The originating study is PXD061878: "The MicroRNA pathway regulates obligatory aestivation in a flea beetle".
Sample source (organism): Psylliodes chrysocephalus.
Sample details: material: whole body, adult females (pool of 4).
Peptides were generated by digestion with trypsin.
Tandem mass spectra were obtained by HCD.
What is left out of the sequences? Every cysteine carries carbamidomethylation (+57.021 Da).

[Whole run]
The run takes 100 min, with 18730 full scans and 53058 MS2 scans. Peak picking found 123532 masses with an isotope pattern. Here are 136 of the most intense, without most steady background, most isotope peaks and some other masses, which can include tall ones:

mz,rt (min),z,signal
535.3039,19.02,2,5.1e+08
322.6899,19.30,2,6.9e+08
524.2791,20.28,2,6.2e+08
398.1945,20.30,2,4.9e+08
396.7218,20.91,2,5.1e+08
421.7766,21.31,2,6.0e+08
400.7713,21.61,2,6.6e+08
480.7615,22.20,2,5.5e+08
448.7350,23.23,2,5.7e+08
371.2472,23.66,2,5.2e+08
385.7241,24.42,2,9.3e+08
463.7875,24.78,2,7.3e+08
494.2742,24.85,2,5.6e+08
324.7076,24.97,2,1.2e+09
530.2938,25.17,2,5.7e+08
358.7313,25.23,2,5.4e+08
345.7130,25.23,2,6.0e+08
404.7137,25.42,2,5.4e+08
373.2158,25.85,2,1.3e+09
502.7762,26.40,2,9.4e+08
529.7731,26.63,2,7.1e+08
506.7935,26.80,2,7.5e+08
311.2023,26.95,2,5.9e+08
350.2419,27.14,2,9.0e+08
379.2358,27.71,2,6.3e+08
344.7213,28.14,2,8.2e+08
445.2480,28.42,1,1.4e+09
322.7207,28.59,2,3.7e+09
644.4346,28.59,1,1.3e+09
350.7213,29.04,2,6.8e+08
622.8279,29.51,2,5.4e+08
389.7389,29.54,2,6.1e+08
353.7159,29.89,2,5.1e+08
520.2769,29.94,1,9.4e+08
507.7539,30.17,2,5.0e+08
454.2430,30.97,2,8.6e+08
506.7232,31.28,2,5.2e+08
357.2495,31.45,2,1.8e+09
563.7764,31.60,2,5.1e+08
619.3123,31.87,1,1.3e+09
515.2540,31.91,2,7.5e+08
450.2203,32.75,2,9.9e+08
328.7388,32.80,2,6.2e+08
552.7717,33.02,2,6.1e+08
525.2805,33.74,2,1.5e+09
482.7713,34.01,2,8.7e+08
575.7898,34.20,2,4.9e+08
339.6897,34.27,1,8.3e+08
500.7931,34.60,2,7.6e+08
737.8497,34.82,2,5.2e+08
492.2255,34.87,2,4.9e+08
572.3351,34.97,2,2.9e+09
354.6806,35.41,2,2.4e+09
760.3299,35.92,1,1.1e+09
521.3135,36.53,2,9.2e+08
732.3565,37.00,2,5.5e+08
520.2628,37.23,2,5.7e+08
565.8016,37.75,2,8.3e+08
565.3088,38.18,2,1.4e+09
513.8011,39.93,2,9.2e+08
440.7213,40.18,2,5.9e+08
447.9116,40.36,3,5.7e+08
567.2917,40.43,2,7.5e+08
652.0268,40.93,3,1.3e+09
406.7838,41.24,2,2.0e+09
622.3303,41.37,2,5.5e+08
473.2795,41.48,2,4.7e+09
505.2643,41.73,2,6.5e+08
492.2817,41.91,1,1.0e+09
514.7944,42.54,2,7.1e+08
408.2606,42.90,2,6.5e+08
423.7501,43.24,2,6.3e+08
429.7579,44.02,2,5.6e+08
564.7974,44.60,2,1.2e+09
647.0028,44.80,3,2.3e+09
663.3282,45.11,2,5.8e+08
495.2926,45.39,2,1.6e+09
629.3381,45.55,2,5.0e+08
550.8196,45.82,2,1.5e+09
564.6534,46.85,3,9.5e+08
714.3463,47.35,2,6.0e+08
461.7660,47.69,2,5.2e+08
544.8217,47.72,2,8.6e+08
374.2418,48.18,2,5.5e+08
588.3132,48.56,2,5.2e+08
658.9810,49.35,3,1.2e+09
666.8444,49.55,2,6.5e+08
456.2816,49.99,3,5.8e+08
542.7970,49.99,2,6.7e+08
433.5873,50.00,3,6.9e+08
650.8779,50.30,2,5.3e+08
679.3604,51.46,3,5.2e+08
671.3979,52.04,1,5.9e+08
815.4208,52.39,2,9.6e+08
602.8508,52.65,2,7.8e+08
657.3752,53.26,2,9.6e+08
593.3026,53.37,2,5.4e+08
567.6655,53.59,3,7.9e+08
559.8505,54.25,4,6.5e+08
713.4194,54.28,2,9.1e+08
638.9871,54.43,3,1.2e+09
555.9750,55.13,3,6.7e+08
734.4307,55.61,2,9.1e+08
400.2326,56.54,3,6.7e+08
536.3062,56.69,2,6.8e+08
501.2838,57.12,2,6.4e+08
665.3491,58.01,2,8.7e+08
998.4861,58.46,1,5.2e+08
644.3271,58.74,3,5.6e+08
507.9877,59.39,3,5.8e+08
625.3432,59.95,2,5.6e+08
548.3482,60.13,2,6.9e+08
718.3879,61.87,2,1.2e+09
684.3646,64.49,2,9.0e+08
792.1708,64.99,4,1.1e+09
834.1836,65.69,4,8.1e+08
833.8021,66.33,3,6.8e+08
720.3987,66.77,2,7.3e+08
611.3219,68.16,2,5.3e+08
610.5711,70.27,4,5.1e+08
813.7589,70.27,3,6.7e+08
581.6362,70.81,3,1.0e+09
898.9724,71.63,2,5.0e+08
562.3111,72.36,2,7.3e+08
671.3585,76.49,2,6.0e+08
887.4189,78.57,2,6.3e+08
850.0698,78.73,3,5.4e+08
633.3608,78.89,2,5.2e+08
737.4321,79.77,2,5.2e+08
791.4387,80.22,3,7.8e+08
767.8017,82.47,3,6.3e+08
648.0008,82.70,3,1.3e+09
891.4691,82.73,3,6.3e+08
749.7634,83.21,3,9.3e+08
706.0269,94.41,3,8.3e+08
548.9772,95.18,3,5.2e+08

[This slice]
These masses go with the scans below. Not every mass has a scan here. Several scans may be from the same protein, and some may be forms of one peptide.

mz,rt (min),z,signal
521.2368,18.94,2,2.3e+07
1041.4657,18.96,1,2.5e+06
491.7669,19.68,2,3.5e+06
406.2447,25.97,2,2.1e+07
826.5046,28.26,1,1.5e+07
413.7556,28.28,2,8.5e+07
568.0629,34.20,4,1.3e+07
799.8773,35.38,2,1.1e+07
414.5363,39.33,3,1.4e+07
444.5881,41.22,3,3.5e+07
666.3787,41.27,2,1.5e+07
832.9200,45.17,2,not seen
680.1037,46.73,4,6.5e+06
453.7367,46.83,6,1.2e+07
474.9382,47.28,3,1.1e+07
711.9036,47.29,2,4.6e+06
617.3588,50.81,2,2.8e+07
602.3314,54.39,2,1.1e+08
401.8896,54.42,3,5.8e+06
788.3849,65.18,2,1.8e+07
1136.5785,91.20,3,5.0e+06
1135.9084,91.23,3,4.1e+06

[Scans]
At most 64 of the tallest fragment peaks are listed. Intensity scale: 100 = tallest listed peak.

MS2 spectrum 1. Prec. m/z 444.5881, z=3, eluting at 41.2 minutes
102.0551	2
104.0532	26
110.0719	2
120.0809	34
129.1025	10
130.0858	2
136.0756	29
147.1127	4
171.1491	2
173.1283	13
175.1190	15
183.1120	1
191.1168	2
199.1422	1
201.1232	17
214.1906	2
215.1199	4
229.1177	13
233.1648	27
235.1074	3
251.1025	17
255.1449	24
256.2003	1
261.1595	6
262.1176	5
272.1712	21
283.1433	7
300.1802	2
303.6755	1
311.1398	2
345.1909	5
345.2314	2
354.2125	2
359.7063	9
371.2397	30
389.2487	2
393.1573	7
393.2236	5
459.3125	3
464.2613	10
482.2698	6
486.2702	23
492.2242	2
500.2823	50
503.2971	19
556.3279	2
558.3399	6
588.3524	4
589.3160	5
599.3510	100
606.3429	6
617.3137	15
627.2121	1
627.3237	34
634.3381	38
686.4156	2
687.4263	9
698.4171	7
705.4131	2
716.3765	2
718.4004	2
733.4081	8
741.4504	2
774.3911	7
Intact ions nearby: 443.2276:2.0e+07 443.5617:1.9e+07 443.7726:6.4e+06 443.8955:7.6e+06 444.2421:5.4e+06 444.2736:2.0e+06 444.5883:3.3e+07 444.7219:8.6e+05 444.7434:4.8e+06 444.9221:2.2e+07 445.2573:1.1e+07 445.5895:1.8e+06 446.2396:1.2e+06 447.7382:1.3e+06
Fragment annotation: 599.3510 = y5; 500.2823 = y4; 634.3381 = b5; 120.0809 = imm(F); 371.2397 = y3; 104.0532 = imm(M); 255.1449 = y2-NH3; 486.2702 = b4-NH3; 272.1712 = y2; 503.2971 = b4; 201.1232 = VE-CO internal; 617.3137 = b5-NH3; 175.1190 = y1; 229.1177 = VE internal; 733.4081 = b6; 393.1573 = FNM internal; 698.4171 = y6; 606.3429 = a5; 482.2698 = y4-H2O; 262.1176 = FN internal; 102.0551 = imm(E); 716.3765 = b6-NH3; 214.1906 = a2; 354.2125 = y3-NH3; 300.1802 = y5^2; 492.2242 = FNMV internal; 705.4131 = a6; 171.1491 = VV-CO internal; 199.1422 = VV internal
Best candidate: KIFNMVVEVPR
Match confidence: 99%
Alternatives: nothing close
Protein: Inorganic pyrophosphatase (PSYICH_LOCUS2874, A0A9P0CJ13)
Likely co-fragmented peptide: LFYAFAR (2+, m/z 444.24): 261.1595 = b2; 393.2236 = y3; 464.2613 = y4; 627.3237 = y5; 774.3911 = y6

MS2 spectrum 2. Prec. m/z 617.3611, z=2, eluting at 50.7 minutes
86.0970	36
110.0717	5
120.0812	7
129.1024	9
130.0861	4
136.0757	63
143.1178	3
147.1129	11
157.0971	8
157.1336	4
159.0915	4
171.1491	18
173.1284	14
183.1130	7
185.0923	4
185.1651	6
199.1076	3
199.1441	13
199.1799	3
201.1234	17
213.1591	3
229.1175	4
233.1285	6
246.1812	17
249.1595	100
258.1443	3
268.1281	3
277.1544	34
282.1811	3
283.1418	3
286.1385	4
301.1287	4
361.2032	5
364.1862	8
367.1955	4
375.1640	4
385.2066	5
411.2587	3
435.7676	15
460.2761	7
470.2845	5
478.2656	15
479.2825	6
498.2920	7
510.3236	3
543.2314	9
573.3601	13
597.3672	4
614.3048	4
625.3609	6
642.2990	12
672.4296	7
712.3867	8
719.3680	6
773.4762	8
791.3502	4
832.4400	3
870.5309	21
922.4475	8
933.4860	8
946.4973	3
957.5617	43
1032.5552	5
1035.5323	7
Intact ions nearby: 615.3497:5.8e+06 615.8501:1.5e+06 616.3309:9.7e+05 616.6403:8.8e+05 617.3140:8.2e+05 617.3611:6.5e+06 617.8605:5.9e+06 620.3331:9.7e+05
Fragment annotation: 249.1595 = a2; 136.0757 = imm(Y); 957.5617 = y9; 86.0970 = imm(L/I); 277.1544 = b2; 870.5309 = y8; 201.1234 = IS internal; 246.1812 = y2; 435.7676 = y8^2; 173.1284 = IS-CO internal; 573.3601 = y5; 147.1129 = y1; 129.1024 = y1-H2O; 773.4762 = y7; 364.1862 = b3; 157.0971 = SP-CO internal; 183.1130 = IS-H2O internal; 460.2761 = y4; 672.4296 = y6; 185.1651 = VL-CO internal; 479.2825 = y9^2; 385.2066 = SPTV internal; 185.0923 = SP internal; 130.0861 = y1-NH3; 286.1385 = SPT internal; 213.1591 = VL internal; 199.1076 = PT internal; 411.2587 = PTVL internal; 268.1281 = SPT-H2O internal
Best candidate: YISPTVLVDVK
Match confidence: 99%
Alternatives: nothing close
Protein: Aldehyde dehydrogenase (PSYICH_LOCUS2179, A0A9P0CL74)

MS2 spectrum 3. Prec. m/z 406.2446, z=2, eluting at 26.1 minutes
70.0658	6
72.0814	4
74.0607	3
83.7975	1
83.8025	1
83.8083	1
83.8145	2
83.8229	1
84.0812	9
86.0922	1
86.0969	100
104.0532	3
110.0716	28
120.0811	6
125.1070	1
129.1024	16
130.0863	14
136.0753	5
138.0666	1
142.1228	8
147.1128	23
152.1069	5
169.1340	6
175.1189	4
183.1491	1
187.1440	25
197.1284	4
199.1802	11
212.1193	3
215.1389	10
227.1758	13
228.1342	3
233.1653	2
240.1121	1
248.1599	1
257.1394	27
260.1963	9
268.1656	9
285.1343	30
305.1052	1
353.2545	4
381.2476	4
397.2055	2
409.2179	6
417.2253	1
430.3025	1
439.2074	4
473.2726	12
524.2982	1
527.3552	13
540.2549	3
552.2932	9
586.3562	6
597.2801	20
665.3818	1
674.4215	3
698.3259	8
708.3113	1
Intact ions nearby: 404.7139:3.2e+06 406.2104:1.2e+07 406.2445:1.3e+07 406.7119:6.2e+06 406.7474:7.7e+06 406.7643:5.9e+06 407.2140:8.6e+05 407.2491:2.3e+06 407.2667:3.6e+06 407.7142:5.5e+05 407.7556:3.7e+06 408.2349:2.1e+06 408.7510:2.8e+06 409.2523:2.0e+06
Fragment annotation: 86.0969 = imm(L/I); 285.1343 = b2; 110.0716 = imm(H); 257.1394 = a2; 147.1128 = y1; 129.1024 = y1-H2O; 130.0863 = y1-NH3; 227.1758 = LL internal; 527.3552 = y5; 199.1802 = LL-CO internal; 552.2932 = b5; 268.1656 = PGL internal; 84.0812 = imm(K-NH3); 260.1963 = y2; 120.0811 = imm(F); 70.0658 = imm(P); 381.2476 = PGLL internal; 439.2074 = b4; 674.4215 = y6; 665.3818 = b6; 524.2982 = a5; 430.3025 = y4
Best candidate: HFPGLLK
Match confidence: 99%
Alternatives: nothing close
Protein: Inorganic pyrophosphatase (PSYICH_LOCUS2874, A0A9P0CJ13)

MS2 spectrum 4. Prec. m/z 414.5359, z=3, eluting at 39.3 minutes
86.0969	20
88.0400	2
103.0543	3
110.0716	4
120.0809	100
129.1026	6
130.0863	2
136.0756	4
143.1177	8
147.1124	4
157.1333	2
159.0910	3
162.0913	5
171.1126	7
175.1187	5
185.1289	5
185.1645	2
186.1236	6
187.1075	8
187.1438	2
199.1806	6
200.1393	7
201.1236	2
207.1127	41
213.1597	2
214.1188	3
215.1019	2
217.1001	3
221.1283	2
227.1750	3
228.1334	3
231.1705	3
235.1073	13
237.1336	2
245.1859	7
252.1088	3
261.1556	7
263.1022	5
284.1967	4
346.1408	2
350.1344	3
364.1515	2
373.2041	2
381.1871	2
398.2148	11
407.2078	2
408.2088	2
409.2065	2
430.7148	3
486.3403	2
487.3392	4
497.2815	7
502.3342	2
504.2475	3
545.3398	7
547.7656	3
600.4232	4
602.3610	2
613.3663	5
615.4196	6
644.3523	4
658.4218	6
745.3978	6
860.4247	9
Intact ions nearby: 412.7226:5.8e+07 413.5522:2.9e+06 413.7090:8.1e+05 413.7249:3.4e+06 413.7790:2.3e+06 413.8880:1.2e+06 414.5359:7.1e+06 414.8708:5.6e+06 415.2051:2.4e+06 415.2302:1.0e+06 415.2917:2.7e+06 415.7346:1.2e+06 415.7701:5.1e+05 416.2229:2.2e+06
Fragment annotation: 120.0809 = imm(F); 207.1127 = a2; 235.1073 = b2; 398.2148 = y3; 860.4247 = y7; 497.2815 = y4; 261.1556 = y2; 745.3978 = y6; 129.1026 = y1-H2O; 263.1022 = FD internal; 644.3523 = y5; 147.1124 = y1; 110.0716 = imm(H); 430.7148 = y7^2; 504.2475 = y8^2; 252.1088 = HN internal; 547.7656 = y9^2; 350.1344 = SFD internal; 364.1515 = FDT internal; 373.2041 = y6^2; 346.1408 = FDT-H2O internal; 237.1336 = VH internal; 88.0400 = imm(D); 130.0863 = y1-NH3; 381.1871 = y3-NH3
Best candidate: FSFDTFVHNK
Match confidence: 99%
Alternatives: nothing close
Protein: Aldehyde dehydrogenase (PSYICH_LOCUS2179, A0A9P0CL74)

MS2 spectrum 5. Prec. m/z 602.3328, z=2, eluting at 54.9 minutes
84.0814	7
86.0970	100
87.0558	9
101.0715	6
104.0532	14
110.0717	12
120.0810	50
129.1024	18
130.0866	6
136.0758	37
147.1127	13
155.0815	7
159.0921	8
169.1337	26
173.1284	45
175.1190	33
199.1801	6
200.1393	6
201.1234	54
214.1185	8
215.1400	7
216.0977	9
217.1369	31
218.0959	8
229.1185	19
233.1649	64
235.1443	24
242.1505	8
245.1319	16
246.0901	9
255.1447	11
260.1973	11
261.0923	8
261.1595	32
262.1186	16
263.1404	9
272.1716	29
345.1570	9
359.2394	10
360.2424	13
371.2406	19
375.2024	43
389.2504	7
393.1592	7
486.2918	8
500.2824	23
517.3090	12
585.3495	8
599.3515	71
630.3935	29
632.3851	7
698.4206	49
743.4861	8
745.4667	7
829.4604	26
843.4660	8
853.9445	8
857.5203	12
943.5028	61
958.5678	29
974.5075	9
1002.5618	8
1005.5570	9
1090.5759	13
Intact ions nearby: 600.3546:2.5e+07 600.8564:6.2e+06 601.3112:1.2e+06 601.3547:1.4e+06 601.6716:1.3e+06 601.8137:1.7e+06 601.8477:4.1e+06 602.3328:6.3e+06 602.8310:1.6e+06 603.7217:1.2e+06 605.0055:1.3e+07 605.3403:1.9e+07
Compared with scan 1, this peptide measures about 128.09 Da lighter. Shared peaks include that scan's y1, y2, y3, y4, y5 and y6. Shifted by that mass: scan 1's b4 to 375.2024 (b3 here).
Fragment annotation: 86.0970 = imm(L/I); 599.3515 = y5; 233.1649 = a2; 943.5028 = y8; 201.1234 = VE-CO internal; 120.0810 = imm(F); 698.4206 = y6; 375.2024 = b3; 175.1190 = y1; 261.1595 = b2; 272.1716 = y2; 829.4604 = y7; 500.2824 = y4; 229.1185 = VE internal; 371.2406 = y3; 262.1186 = FN internal; 104.0532 = imm(M); 1090.5759 = y9; 255.1447 = y2-NH3; 345.1570 = NMV internal; 87.0558 = imm(N); 246.0901 = NM internal; 218.0959 = NM-CO internal; 393.1592 = FNM internal
Best candidate: IFNMVVEVPR
Match confidence: 99%
Alternatives: nothing close
Protein: Inorganic pyrophosphatase (PSYICH_LOCUS2874, A0A9P0CJ13)

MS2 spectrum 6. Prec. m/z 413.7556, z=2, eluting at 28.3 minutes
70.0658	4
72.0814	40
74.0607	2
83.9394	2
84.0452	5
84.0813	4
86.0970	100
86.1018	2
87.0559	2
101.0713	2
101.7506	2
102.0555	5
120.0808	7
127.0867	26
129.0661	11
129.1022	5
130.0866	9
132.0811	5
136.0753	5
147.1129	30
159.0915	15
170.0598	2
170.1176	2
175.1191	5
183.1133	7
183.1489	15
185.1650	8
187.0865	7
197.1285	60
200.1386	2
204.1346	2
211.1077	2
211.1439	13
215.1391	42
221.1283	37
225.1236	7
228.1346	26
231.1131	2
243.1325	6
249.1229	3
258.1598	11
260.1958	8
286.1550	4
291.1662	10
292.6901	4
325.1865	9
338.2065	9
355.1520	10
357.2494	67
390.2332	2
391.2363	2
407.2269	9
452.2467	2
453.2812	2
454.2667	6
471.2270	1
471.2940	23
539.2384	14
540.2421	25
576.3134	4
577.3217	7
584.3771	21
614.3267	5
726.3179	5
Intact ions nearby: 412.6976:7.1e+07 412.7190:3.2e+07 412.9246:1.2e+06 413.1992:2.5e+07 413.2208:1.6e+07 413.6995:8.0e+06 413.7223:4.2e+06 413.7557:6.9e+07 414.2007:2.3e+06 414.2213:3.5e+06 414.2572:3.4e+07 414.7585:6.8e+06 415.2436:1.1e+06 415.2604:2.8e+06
Fragment annotation: 86.0970 = imm(L/I); 357.2494 = y3; 215.1391 = a2; 147.1129 = y1; 228.1346 = LN internal; 471.2940 = y4; 584.3771 = y5; 183.1489 = PI-CO internal; 211.1439 = PI internal; 130.0866 = y1-NH3; 325.1865 = LNP internal; 338.2065 = b3-H2O; 260.1958 = y2; 225.1236 = b2-H2O; 454.2667 = y4-NH3; 243.1325 = b2; 102.0555 = a1; 129.1022 = y1-H2O; 84.0452 = imm(E-H2O); 292.6901 = y5^2; 70.0658 = imm(P); 84.0813 = imm(K-NH3); 87.0559 = imm(N); 453.2812 = y4-H2O; 452.2467 = b4-H2O; 200.1386 = LN-CO internal
Best candidate: EILNPIK
Match confidence: 85%
Alternatives: nothing close
Protein: Inorganic pyrophosphatase (PSYICH_LOCUS2874, A0A9P0CJ13)

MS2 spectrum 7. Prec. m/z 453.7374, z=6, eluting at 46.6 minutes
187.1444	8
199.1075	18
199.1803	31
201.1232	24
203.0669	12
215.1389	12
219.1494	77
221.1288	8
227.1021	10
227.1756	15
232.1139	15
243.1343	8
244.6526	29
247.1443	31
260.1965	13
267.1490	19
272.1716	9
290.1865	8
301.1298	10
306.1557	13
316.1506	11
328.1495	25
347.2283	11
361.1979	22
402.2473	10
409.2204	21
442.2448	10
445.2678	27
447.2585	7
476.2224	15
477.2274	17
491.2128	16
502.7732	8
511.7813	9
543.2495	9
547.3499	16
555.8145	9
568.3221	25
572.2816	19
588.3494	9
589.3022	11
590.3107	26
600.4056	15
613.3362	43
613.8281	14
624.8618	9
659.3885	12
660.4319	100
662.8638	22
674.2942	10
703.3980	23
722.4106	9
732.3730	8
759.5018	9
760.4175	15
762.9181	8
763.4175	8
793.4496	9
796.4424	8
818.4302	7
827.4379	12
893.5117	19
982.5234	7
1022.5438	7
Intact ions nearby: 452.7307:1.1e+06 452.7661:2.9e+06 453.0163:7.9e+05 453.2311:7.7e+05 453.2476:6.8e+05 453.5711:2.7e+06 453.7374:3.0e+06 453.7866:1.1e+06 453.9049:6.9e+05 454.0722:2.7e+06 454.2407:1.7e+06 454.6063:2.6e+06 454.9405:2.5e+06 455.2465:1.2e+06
Fragment annotation: 328.1495 = b3; 662.8638 = y10^2; 409.2204 = y9^3; 199.1075 = b2; 491.2128 = b4; 260.1965 = y2; 306.1557 = PAH internal; 659.3885 = y5; 827.4379 = y13^2; 442.2448 = y10^3; 555.8145 = y8^2; 763.4175 = y12^2+i; 762.9181 = y12^2; 796.4424 = y6; 818.4302 = y13-H2O^2; 982.5234 = y7
Best candidate: TPEYGPAHPIESIVDKWHYVHLK with an M+1 precursor
Match confidence: 99%
Alternatives: nothing close
Protein: Inorganic pyrophosphatase (PSYICH_LOCUS2874, A0A9P0CJ13)

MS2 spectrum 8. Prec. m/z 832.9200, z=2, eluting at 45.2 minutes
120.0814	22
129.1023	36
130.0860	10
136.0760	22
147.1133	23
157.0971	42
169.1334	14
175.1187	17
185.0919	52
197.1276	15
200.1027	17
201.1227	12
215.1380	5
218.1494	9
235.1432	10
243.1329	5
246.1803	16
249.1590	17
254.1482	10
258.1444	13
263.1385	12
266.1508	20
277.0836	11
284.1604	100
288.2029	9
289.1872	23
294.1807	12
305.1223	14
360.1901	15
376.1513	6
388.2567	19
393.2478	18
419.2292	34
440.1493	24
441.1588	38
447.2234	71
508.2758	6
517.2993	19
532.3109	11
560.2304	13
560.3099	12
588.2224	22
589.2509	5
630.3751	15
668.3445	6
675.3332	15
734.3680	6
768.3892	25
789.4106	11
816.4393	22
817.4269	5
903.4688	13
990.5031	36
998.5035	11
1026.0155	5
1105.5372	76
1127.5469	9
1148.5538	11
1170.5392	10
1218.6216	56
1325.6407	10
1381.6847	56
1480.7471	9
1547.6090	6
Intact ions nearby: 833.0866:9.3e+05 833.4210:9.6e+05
Fragment annotation: 284.1604 = b3; 1105.5372 = y11; 447.2234 = b4; 1381.6847 = y13; 1218.6216 = y12; 185.0919 = b2; 157.0971 = a2; 990.5031 = y10; 129.1023 = y1-H2O; 419.2292 = a4; 147.1133 = y1; 289.1872 = y3; 816.4393 = y8; 136.0760 = imm(Y); 266.1508 = b3-H2O; 517.2993 = y5; 388.2567 = y4; 197.1276 = PV internal; 360.1901 = PVY internal; 630.3751 = y6; 675.3332 = b6; 169.1334 = PV-CO internal; 903.4688 = y9; 201.1227 = y2-NH3; 560.3099 = b5; 263.1385 = VY internal; 1148.5538 = b11; 532.3109 = a5; 789.4106 = y15^2; 130.0860 = y1-NH3; 235.1432 = VY-CO internal; 1480.7471 = y14; 218.1494 = y2; 243.1329 = IE internal; 215.1380 = IE-CO internal
Best candidate: SPVYIDSSADIEVAAK
Match confidence: 99%
Alternatives: nothing close
Protein: Aldehyde dehydrogenase (PSYICH_LOCUS2179, A0A9P0CL74)

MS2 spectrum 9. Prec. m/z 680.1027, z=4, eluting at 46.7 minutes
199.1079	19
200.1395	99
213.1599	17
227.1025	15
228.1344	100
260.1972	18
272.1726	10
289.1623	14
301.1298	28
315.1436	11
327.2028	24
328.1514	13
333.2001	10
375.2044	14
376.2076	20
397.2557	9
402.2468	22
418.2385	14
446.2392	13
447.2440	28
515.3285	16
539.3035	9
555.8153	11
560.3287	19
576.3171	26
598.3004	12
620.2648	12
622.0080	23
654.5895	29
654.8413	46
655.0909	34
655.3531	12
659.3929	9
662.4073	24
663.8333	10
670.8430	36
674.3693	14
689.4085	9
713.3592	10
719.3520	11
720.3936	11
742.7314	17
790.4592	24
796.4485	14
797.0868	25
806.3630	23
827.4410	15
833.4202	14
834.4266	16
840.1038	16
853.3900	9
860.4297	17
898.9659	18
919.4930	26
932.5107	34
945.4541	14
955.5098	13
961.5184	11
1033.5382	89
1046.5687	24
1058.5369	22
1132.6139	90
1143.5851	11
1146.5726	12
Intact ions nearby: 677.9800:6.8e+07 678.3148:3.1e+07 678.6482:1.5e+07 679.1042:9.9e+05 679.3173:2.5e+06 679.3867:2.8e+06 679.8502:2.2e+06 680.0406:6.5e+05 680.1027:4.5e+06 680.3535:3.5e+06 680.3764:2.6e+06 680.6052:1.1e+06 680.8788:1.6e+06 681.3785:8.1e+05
Fragment annotation: 654.8413 = y22^4+i; 655.0909 = y22^4+2i; 932.5107 = y15^2; 654.5895 = y22^4; 797.0868 = y20^3; 622.0080 = y15^3; 199.1079 = b2; 260.1972 = y2; 742.7314 = y19^3; 840.1038 = y21^3; 827.4410 = y13^2; 796.4485 = y6; 328.1514 = b3; 555.8153 = y8^2; 659.3929 = y5; 397.2557 = y3; 853.3900 = b8
Best candidate: TPEYGPAHPIESIVDKWHYVHLK with an M+1 precursor
Match confidence: 90%
Alternatives: nothing close
Protein: Inorganic pyrophosphatase (PSYICH_LOCUS2874, A0A9P0CJ13)

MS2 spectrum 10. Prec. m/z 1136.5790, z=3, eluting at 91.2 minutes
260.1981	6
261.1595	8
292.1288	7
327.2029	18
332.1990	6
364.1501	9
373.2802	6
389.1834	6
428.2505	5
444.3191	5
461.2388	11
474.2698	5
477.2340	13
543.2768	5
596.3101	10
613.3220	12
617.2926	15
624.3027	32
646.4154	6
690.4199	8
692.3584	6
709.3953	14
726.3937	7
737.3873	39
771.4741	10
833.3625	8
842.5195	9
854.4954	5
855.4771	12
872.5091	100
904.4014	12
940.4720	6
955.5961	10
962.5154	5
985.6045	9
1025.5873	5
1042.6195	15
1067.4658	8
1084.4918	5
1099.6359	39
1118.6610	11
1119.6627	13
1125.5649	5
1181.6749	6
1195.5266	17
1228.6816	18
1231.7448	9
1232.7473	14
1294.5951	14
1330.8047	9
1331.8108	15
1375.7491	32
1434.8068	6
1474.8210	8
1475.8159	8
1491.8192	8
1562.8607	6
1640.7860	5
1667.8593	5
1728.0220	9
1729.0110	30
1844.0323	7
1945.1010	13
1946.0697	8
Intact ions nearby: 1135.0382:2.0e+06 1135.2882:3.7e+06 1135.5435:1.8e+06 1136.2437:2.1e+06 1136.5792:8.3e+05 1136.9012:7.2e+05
Fragment annotation: 872.5091 = y8; 737.3873 = b6; 1099.6359 = y11; 1375.7491 = y13; 624.3027 = b5; 1228.6816 = y12; 1042.6195 = y10; 617.2926 = PQYLD internal; 709.3953 = a6; 477.2340 = LAEY internal; 613.3220 = PETTAL internal; 855.4771 = y8-NH3; 461.2388 = b4; 596.3101 = a5; 364.1501 = AEY internal; 985.6045 = y9; 1475.8159 = y14+i; 261.1595 = b2; 1474.8210 = y14; 292.1288 = QY internal; 260.1981 = y2; 646.4154 = y6; 373.2802 = y3; 389.1834 = PQY internal; 332.1990 = b3; 854.4954 = y8-H2O; 1025.5873 = y10-NH3; 428.2505 = y8-NH3^2; 1640.7860 = b14; 444.3191 = y4; 1125.5649 = b9
Best candidate: FLAEYIPQYLDSEAYQVFEGGIPETTALLK with an M+2 precursor
Match confidence: 98%
Alternatives: nothing close
Protein: Aldehyde dehydrogenase (PSYICH_LOCUS2179, A0A9P0CL74)

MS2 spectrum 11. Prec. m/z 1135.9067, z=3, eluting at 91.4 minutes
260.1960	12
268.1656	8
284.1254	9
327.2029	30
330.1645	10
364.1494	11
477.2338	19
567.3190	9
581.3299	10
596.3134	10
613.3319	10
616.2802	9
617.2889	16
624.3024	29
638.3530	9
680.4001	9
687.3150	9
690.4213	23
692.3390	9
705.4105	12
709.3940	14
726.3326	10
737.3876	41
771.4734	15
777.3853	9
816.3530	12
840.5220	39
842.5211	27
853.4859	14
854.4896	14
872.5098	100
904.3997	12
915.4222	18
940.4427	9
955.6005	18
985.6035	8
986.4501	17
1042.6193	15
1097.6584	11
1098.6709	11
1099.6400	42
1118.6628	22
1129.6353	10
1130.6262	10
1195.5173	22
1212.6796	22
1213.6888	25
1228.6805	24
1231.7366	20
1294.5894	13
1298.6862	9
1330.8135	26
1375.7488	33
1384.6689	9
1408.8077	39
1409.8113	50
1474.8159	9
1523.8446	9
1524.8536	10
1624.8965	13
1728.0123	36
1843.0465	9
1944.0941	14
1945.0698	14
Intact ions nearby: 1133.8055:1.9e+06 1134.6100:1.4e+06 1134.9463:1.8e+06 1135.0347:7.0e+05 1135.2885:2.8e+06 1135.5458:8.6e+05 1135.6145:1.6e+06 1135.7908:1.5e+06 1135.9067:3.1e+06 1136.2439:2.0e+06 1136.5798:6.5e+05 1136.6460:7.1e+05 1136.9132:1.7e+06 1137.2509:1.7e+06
Fragment annotation: 872.5098 = y8; 1099.6400 = y11; 737.3876 = b6; 1375.7488 = y13; 624.3024 = b5; 1228.6805 = y12; 477.2338 = LAEY internal; 1042.6193 = y10; 709.3940 = a6; 260.1960 = y2; 364.1494 = AEY internal; 1474.8159 = y14; 268.1656 = GIP internal; 985.6035 = y9
Best candidate: FLAEYIPQYLDSEAYQVFEGGIPETTALLK
Match confidence: 90%
Alternatives: nothing close
Protein: Aldehyde dehydrogenase (PSYICH_LOCUS2179, A0A9P0CL74)

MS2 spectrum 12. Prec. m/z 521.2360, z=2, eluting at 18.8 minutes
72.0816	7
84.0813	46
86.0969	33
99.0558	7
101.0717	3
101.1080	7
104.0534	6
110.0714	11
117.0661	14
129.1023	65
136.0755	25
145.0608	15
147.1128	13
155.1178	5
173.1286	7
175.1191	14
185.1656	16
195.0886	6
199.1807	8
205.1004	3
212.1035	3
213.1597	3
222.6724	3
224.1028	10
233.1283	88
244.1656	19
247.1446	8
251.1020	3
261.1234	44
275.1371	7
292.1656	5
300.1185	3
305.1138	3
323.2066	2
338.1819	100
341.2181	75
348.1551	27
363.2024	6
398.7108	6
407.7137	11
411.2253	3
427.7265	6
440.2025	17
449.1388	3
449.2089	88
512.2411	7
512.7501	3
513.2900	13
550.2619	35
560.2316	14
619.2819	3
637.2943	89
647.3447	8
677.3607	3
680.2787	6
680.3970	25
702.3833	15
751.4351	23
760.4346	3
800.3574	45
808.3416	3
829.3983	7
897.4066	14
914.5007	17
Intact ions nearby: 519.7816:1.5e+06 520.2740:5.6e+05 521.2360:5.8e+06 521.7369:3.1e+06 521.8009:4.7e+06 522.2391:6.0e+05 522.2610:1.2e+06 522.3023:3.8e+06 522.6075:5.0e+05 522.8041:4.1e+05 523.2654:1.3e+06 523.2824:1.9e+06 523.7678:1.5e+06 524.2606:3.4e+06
Fragment annotation: 338.1819 = y2; 637.2943 = y5; 449.2089 = y7^2; 800.3574 = y6; 550.2619 = y4; 348.1551 = SPY internal; 136.0755 = imm(Y); 440.2025 = y7-H2O^2; 145.0608 = b2; 897.4066 = y7; 117.0661 = a2; 175.1191 = y1; 560.2316 = PYSPD internal; 224.1028 = b3-H2O; 300.1185 = SPD internal; 619.2819 = y5-H2O
Best candidate: GSPYSPDYR
Match confidence: 99%
Alternatives: nothing close
Protein: Inorganic pyrophosphatase (PSYICH_LOCUS2874, A0A9P0CJ13)

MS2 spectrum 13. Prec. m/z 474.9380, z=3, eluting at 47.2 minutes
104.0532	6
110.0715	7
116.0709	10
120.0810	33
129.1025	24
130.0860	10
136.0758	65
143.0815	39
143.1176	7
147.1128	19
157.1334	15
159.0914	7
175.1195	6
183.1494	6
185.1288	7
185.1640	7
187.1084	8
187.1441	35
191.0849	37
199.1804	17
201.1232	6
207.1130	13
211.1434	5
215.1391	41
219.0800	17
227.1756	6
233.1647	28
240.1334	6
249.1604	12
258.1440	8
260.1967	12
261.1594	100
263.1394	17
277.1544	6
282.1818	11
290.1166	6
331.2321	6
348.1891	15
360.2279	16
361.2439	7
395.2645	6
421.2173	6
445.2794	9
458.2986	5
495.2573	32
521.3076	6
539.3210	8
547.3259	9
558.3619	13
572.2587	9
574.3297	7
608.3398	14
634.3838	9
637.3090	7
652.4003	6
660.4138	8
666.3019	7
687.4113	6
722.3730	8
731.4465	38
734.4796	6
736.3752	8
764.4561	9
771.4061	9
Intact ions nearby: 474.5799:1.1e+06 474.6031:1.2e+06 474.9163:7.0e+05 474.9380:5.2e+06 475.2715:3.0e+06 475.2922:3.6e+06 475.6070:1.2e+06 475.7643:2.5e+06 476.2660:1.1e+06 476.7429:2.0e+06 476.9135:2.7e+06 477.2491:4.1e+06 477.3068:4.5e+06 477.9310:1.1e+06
Fragment annotation: 261.1594 = y2; 136.0758 = imm(Y); 120.0810 = imm(F); 495.2573 = y4; 129.1025 = y1-H2O; 147.1128 = y1; 348.1891 = y3; 608.3398 = y5; 282.1818 = PLA internal; 130.0860 = y1-NH3; 771.4061 = y6; 634.3838 = b6-H2O; 258.1440 = b2; 539.3210 = b5; 574.3297 = y10-H2O^2; 652.4003 = b6; 395.2645 = PLAL internal; 240.1334 = b2-H2O; 521.3076 = b5-H2O
Best candidate: EKPLALYIFSNK
Match confidence: 99%
Alternatives: nothing close
Protein: Aldehyde dehydrogenase (PSYICH_LOCUS2179, A0A9P0CL74)

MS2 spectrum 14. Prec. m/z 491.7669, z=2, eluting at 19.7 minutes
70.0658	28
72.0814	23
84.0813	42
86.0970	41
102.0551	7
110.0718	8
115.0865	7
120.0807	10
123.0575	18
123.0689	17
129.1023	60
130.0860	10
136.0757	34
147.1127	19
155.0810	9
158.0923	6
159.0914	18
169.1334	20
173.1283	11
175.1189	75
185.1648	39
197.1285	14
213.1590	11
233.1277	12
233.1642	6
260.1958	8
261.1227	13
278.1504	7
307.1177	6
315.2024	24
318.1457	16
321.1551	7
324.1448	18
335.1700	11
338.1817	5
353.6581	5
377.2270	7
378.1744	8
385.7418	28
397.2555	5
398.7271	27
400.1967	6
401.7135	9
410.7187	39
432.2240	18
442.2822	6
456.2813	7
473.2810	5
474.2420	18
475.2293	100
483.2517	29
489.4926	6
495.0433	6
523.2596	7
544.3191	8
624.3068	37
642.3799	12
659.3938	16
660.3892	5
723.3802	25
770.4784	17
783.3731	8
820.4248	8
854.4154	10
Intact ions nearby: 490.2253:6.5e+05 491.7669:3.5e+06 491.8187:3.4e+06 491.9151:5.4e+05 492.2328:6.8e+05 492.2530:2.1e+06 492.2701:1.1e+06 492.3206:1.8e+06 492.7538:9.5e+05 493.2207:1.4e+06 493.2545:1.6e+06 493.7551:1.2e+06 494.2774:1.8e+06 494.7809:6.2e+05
Fragment annotation: 129.1023 = y1-H2O; 84.0813 = imm(K-NH3); 86.0970 = imm(L/I); 136.0757 = imm(Y); 483.2517 = prec-NH3^2; 398.7271 = y6^2; 72.0814 = imm(V); 147.1127 = y1; 324.1448 = b2; 159.0914 = imm(W); 659.3938 = y5; 130.0860 = y1-NH3; 260.1958 = y2; 110.0718 = imm(H); 400.1967 = HYV internal; 397.2555 = y3
Best candidate: WHYVHLK
Match confidence: 98%
Alternatives: nothing close
Protein: Inorganic pyrophosphatase (PSYICH_LOCUS2874, A0A9P0CJ13)
Likely co-fragmented peptide: YPVTYNAR (2+, m/z 492.25): 175.1189 = y1; 261.1227 = b2; 523.2596 = y4; 624.3068 = b5; 723.3802 = y6; 820.4248 = y7

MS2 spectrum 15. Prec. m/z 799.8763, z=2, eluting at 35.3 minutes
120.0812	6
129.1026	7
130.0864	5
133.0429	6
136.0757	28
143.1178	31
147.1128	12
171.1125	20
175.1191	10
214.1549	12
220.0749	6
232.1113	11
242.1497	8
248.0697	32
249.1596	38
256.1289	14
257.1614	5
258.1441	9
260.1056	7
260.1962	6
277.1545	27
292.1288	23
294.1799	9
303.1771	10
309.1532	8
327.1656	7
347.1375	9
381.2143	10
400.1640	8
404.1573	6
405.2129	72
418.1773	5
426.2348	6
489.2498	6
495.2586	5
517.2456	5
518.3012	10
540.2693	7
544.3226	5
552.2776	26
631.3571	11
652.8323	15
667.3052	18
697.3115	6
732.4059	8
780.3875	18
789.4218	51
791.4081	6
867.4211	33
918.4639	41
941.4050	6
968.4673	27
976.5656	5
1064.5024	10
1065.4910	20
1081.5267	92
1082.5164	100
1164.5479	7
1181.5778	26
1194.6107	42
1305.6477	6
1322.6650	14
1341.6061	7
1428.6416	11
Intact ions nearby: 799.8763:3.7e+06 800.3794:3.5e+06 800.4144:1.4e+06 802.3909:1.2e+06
Fragment annotation: 1082.5164 = y10; 867.4211 = y8; 248.0697 = SC internal; 143.1178 = a2; 277.1545 = y2-NH3; 968.4673 = y9; 552.2776 = y5; 1181.5778 = y11; 171.1125 = b2; 1065.4910 = y10-NH3; 780.3875 = y7; 667.3052 = y6; 147.1128 = y1; 232.1113 = CV-CO internal; 1428.6416 = y13; 1064.5024 = y10-H2O; 381.2143 = y3; 258.1441 = b3; 347.1375 = SCV internal; 294.1799 = y2; 400.1640 = b4-H2O; 129.1026 = y1-H2O; 1164.5479 = y11-NH3; 260.1056 = CV internal; 1341.6061 = y12; 133.0429 = imm(C(cam)); 489.2498 = a5; 120.0812 = imm(F); 220.0749 = SC-CO internal; 517.2456 = b5; 418.1773 = b4; 495.2586 = y4; 130.0864 = y1-NH3
Best candidate: GISCVNTSLDGNSFK
Match confidence: 99%
Alternatives: nothing close
Protein: Inorganic pyrophosphatase (PSYICH_LOCUS2874, A0A9P0CJ13)

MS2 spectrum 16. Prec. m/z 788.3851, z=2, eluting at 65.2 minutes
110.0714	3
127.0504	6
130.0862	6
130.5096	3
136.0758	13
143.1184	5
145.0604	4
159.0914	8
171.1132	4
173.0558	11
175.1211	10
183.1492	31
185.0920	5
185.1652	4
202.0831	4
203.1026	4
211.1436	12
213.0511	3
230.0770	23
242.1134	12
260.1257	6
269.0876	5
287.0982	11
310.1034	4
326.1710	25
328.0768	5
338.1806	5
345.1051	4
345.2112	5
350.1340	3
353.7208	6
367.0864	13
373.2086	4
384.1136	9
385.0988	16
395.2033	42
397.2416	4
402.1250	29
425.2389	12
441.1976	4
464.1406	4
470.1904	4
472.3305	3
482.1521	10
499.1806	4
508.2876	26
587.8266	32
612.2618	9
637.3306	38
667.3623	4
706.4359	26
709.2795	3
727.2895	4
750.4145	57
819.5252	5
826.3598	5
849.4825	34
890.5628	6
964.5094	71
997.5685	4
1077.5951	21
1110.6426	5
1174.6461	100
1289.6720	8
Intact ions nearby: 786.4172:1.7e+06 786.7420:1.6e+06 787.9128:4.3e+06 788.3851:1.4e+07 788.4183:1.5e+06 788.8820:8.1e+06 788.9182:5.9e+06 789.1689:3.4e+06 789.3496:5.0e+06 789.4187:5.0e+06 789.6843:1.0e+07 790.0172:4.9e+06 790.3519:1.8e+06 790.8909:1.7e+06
Fragment annotation: 1174.6461 = y10; 964.5094 = y8; 750.4145 = y6; 395.2033 = y3; 637.3306 = y5; 849.4825 = y7; 587.8266 = y10^2; 183.1492 = PI-CO internal; 402.1250 = b4; 508.2876 = y4; 326.1710 = DPI internal; 230.0770 = DN internal; 1077.5951 = y9; 385.0988 = b4-NH3; 136.0758 = imm(Y); 211.1436 = PI internal; 425.2389 = PIDV internal; 287.0982 = b3; 173.0558 = b2; 175.1211 = y1; 482.1521 = b5-NH3; 384.1136 = b4-H2O; 612.2618 = b6; 1289.6720 = y11; 269.0876 = b3-H2O; 143.1184 = IG-CO internal; 826.3598 = b8; 338.1806 = y2; 345.1051 = DND internal; 667.3623 = PIDVIE internal; 145.0604 = a2; 727.2895 = b7; 441.1976 = DPID internal; 202.0831 = DN-CO internal; 499.1806 = b5; 171.1132 = IG internal; 709.2795 = b7-H2O
Best candidate: GDNDPIDVIEIGYR
Match confidence: 99%
Alternatives: nothing close
Protein: Inorganic pyrophosphatase (PSYICH_LOCUS2874, A0A9P0CJ13)

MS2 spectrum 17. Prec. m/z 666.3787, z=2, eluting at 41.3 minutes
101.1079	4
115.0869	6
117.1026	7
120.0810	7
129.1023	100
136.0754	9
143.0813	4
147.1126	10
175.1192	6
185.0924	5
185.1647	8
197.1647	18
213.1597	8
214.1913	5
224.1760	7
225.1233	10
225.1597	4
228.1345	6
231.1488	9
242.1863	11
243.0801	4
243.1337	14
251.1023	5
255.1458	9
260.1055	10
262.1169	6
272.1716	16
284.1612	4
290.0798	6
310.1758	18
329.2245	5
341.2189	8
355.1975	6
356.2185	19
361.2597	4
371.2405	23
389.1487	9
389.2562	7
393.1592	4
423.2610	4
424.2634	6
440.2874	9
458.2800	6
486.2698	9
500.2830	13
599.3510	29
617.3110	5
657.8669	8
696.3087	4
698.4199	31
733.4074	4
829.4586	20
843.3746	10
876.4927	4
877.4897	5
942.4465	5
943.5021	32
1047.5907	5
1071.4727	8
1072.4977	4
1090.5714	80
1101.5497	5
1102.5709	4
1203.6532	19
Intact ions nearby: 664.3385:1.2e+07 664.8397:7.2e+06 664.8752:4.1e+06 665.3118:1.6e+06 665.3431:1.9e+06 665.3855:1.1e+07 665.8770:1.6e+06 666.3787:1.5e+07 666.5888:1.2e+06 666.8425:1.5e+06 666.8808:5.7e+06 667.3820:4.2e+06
The same neutral mass as scan 1, in a different charge state and at about the same time. The peaks in common include that scan's b6, y1, y2, y3, y4, y5 and y6.
Fragment annotation: 1090.5714 = y9; 943.5021 = y8; 698.4199 = y6; 599.3510 = y5; 371.2405 = y3; 829.4586 = y7; 1203.6532 = y10; 272.1716 = y2; 500.2830 = y4; 242.1863 = b2; 255.1458 = y2-NH3; 486.2698 = b4-NH3; 657.8669 = prec-NH3^2; 224.1760 = b2-H2O; 120.0810 = imm(F); 389.2562 = b3; 262.1169 = FN internal; 175.1192 = y1; 214.1913 = a2; 617.3110 = b5-NH3; 101.1079 = a1; 225.1597 = b2-NH3; 361.2597 = a3; 733.4074 = b6; 393.1592 = FNM internal
Best candidate: KIFNMVVEVPR
Match confidence: 99%
Alternatives: nothing close
Protein: Inorganic pyrophosphatase (PSYICH_LOCUS2874, A0A9P0CJ13)

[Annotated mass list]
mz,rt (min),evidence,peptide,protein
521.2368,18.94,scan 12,GSPYSPDYR,Inorganic pyrophosphatase (A0A9P0CJ13)
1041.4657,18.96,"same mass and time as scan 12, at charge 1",GSPYSPDYR,Inorganic pyrophosphatase (A0A9P0CJ13)
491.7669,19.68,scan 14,WHYVHLK,Inorganic pyrophosphatase (A0A9P0CJ13)
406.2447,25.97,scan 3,HFPGLLK,Inorganic pyrophosphatase (A0A9P0CJ13)
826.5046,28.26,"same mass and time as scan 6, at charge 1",EILNPIK,Inorganic pyrophosphatase (A0A9P0CJ13)
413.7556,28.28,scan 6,EILNPIK,Inorganic pyrophosphatase (A0A9P0CJ13)
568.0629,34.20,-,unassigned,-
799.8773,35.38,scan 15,GISCVNTSLDGNSFK,Inorganic pyrophosphatase (A0A9P0CJ13)
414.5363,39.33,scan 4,FSFDTFVHNK,Aldehyde dehydrogenase (A0A9P0CL74)
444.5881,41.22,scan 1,KIFNMVVEVPR,Inorganic pyrophosphatase (A0A9P0CJ13)
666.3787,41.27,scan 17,KIFNMVVEVPR,Inorganic pyrophosphatase (A0A9P0CJ13)
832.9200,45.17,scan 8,SPVYIDSSADIEVAAK,Aldehyde dehydrogenase (A0A9P0CL74)
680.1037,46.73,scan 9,TPEYGPAHPIESIVDKWHYVHLK with an M+1 precursor,Inorganic pyrophosphatase (A0A9P0CJ13)
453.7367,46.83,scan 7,TPEYGPAHPIESIVDKWHYVHLK with an M+1 precursor,Inorganic pyrophosphatase (A0A9P0CJ13)
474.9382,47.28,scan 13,EKPLALYIFSNK,Aldehyde dehydrogenase (A0A9P0CL74)
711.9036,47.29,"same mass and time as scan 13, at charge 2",EKPLALYIFSNK,Aldehyde dehydrogenase (A0A9P0CL74)
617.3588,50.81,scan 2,YISPTVLVDVK,Aldehyde dehydrogenase (A0A9P0CL74)
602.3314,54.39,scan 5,IFNMVVEVPR,Inorganic pyrophosphatase (A0A9P0CJ13)
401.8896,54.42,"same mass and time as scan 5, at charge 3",IFNMVVEVPR,Inorganic pyrophosphatase (A0A9P0CJ13)
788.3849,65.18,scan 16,GDNDPIDVIEIGYR,Inorganic pyrophosphatase (A0A9P0CJ13)
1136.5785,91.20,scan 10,FLAEYIPQYLDSEAYQVFEGGIPETTALLK with an M+2 precursor,Aldehyde dehydrogenase (A0A9P0CL74)
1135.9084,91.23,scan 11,FLAEYIPQYLDSEAYQVFEGGIPETTALLK,Aldehyde dehydrogenase (A0A9P0CL74)

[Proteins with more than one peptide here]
- Scans 1, 3, 5, 6, 7, 9, 12, 14, 15, 16 and 17: 9 peptides of Inorganic pyrophosphatase (PSYICH_LOCUS2874, A0A9P0CJ13). These scans cover residues 61-69, 94-104, 116-122, 167-180, 230-236, 291-305 and 318-340 of its 340 residues.
- Scans 2, 4, 8, 10, 11 and 13: 5 peptides of Aldehyde dehydrogenase (PSYICH_LOCUS2179, A0A9P0CL74). These scans cover residues 151-180, 217-232, 317-327, 361-372 and 419-428 of its 498 residues.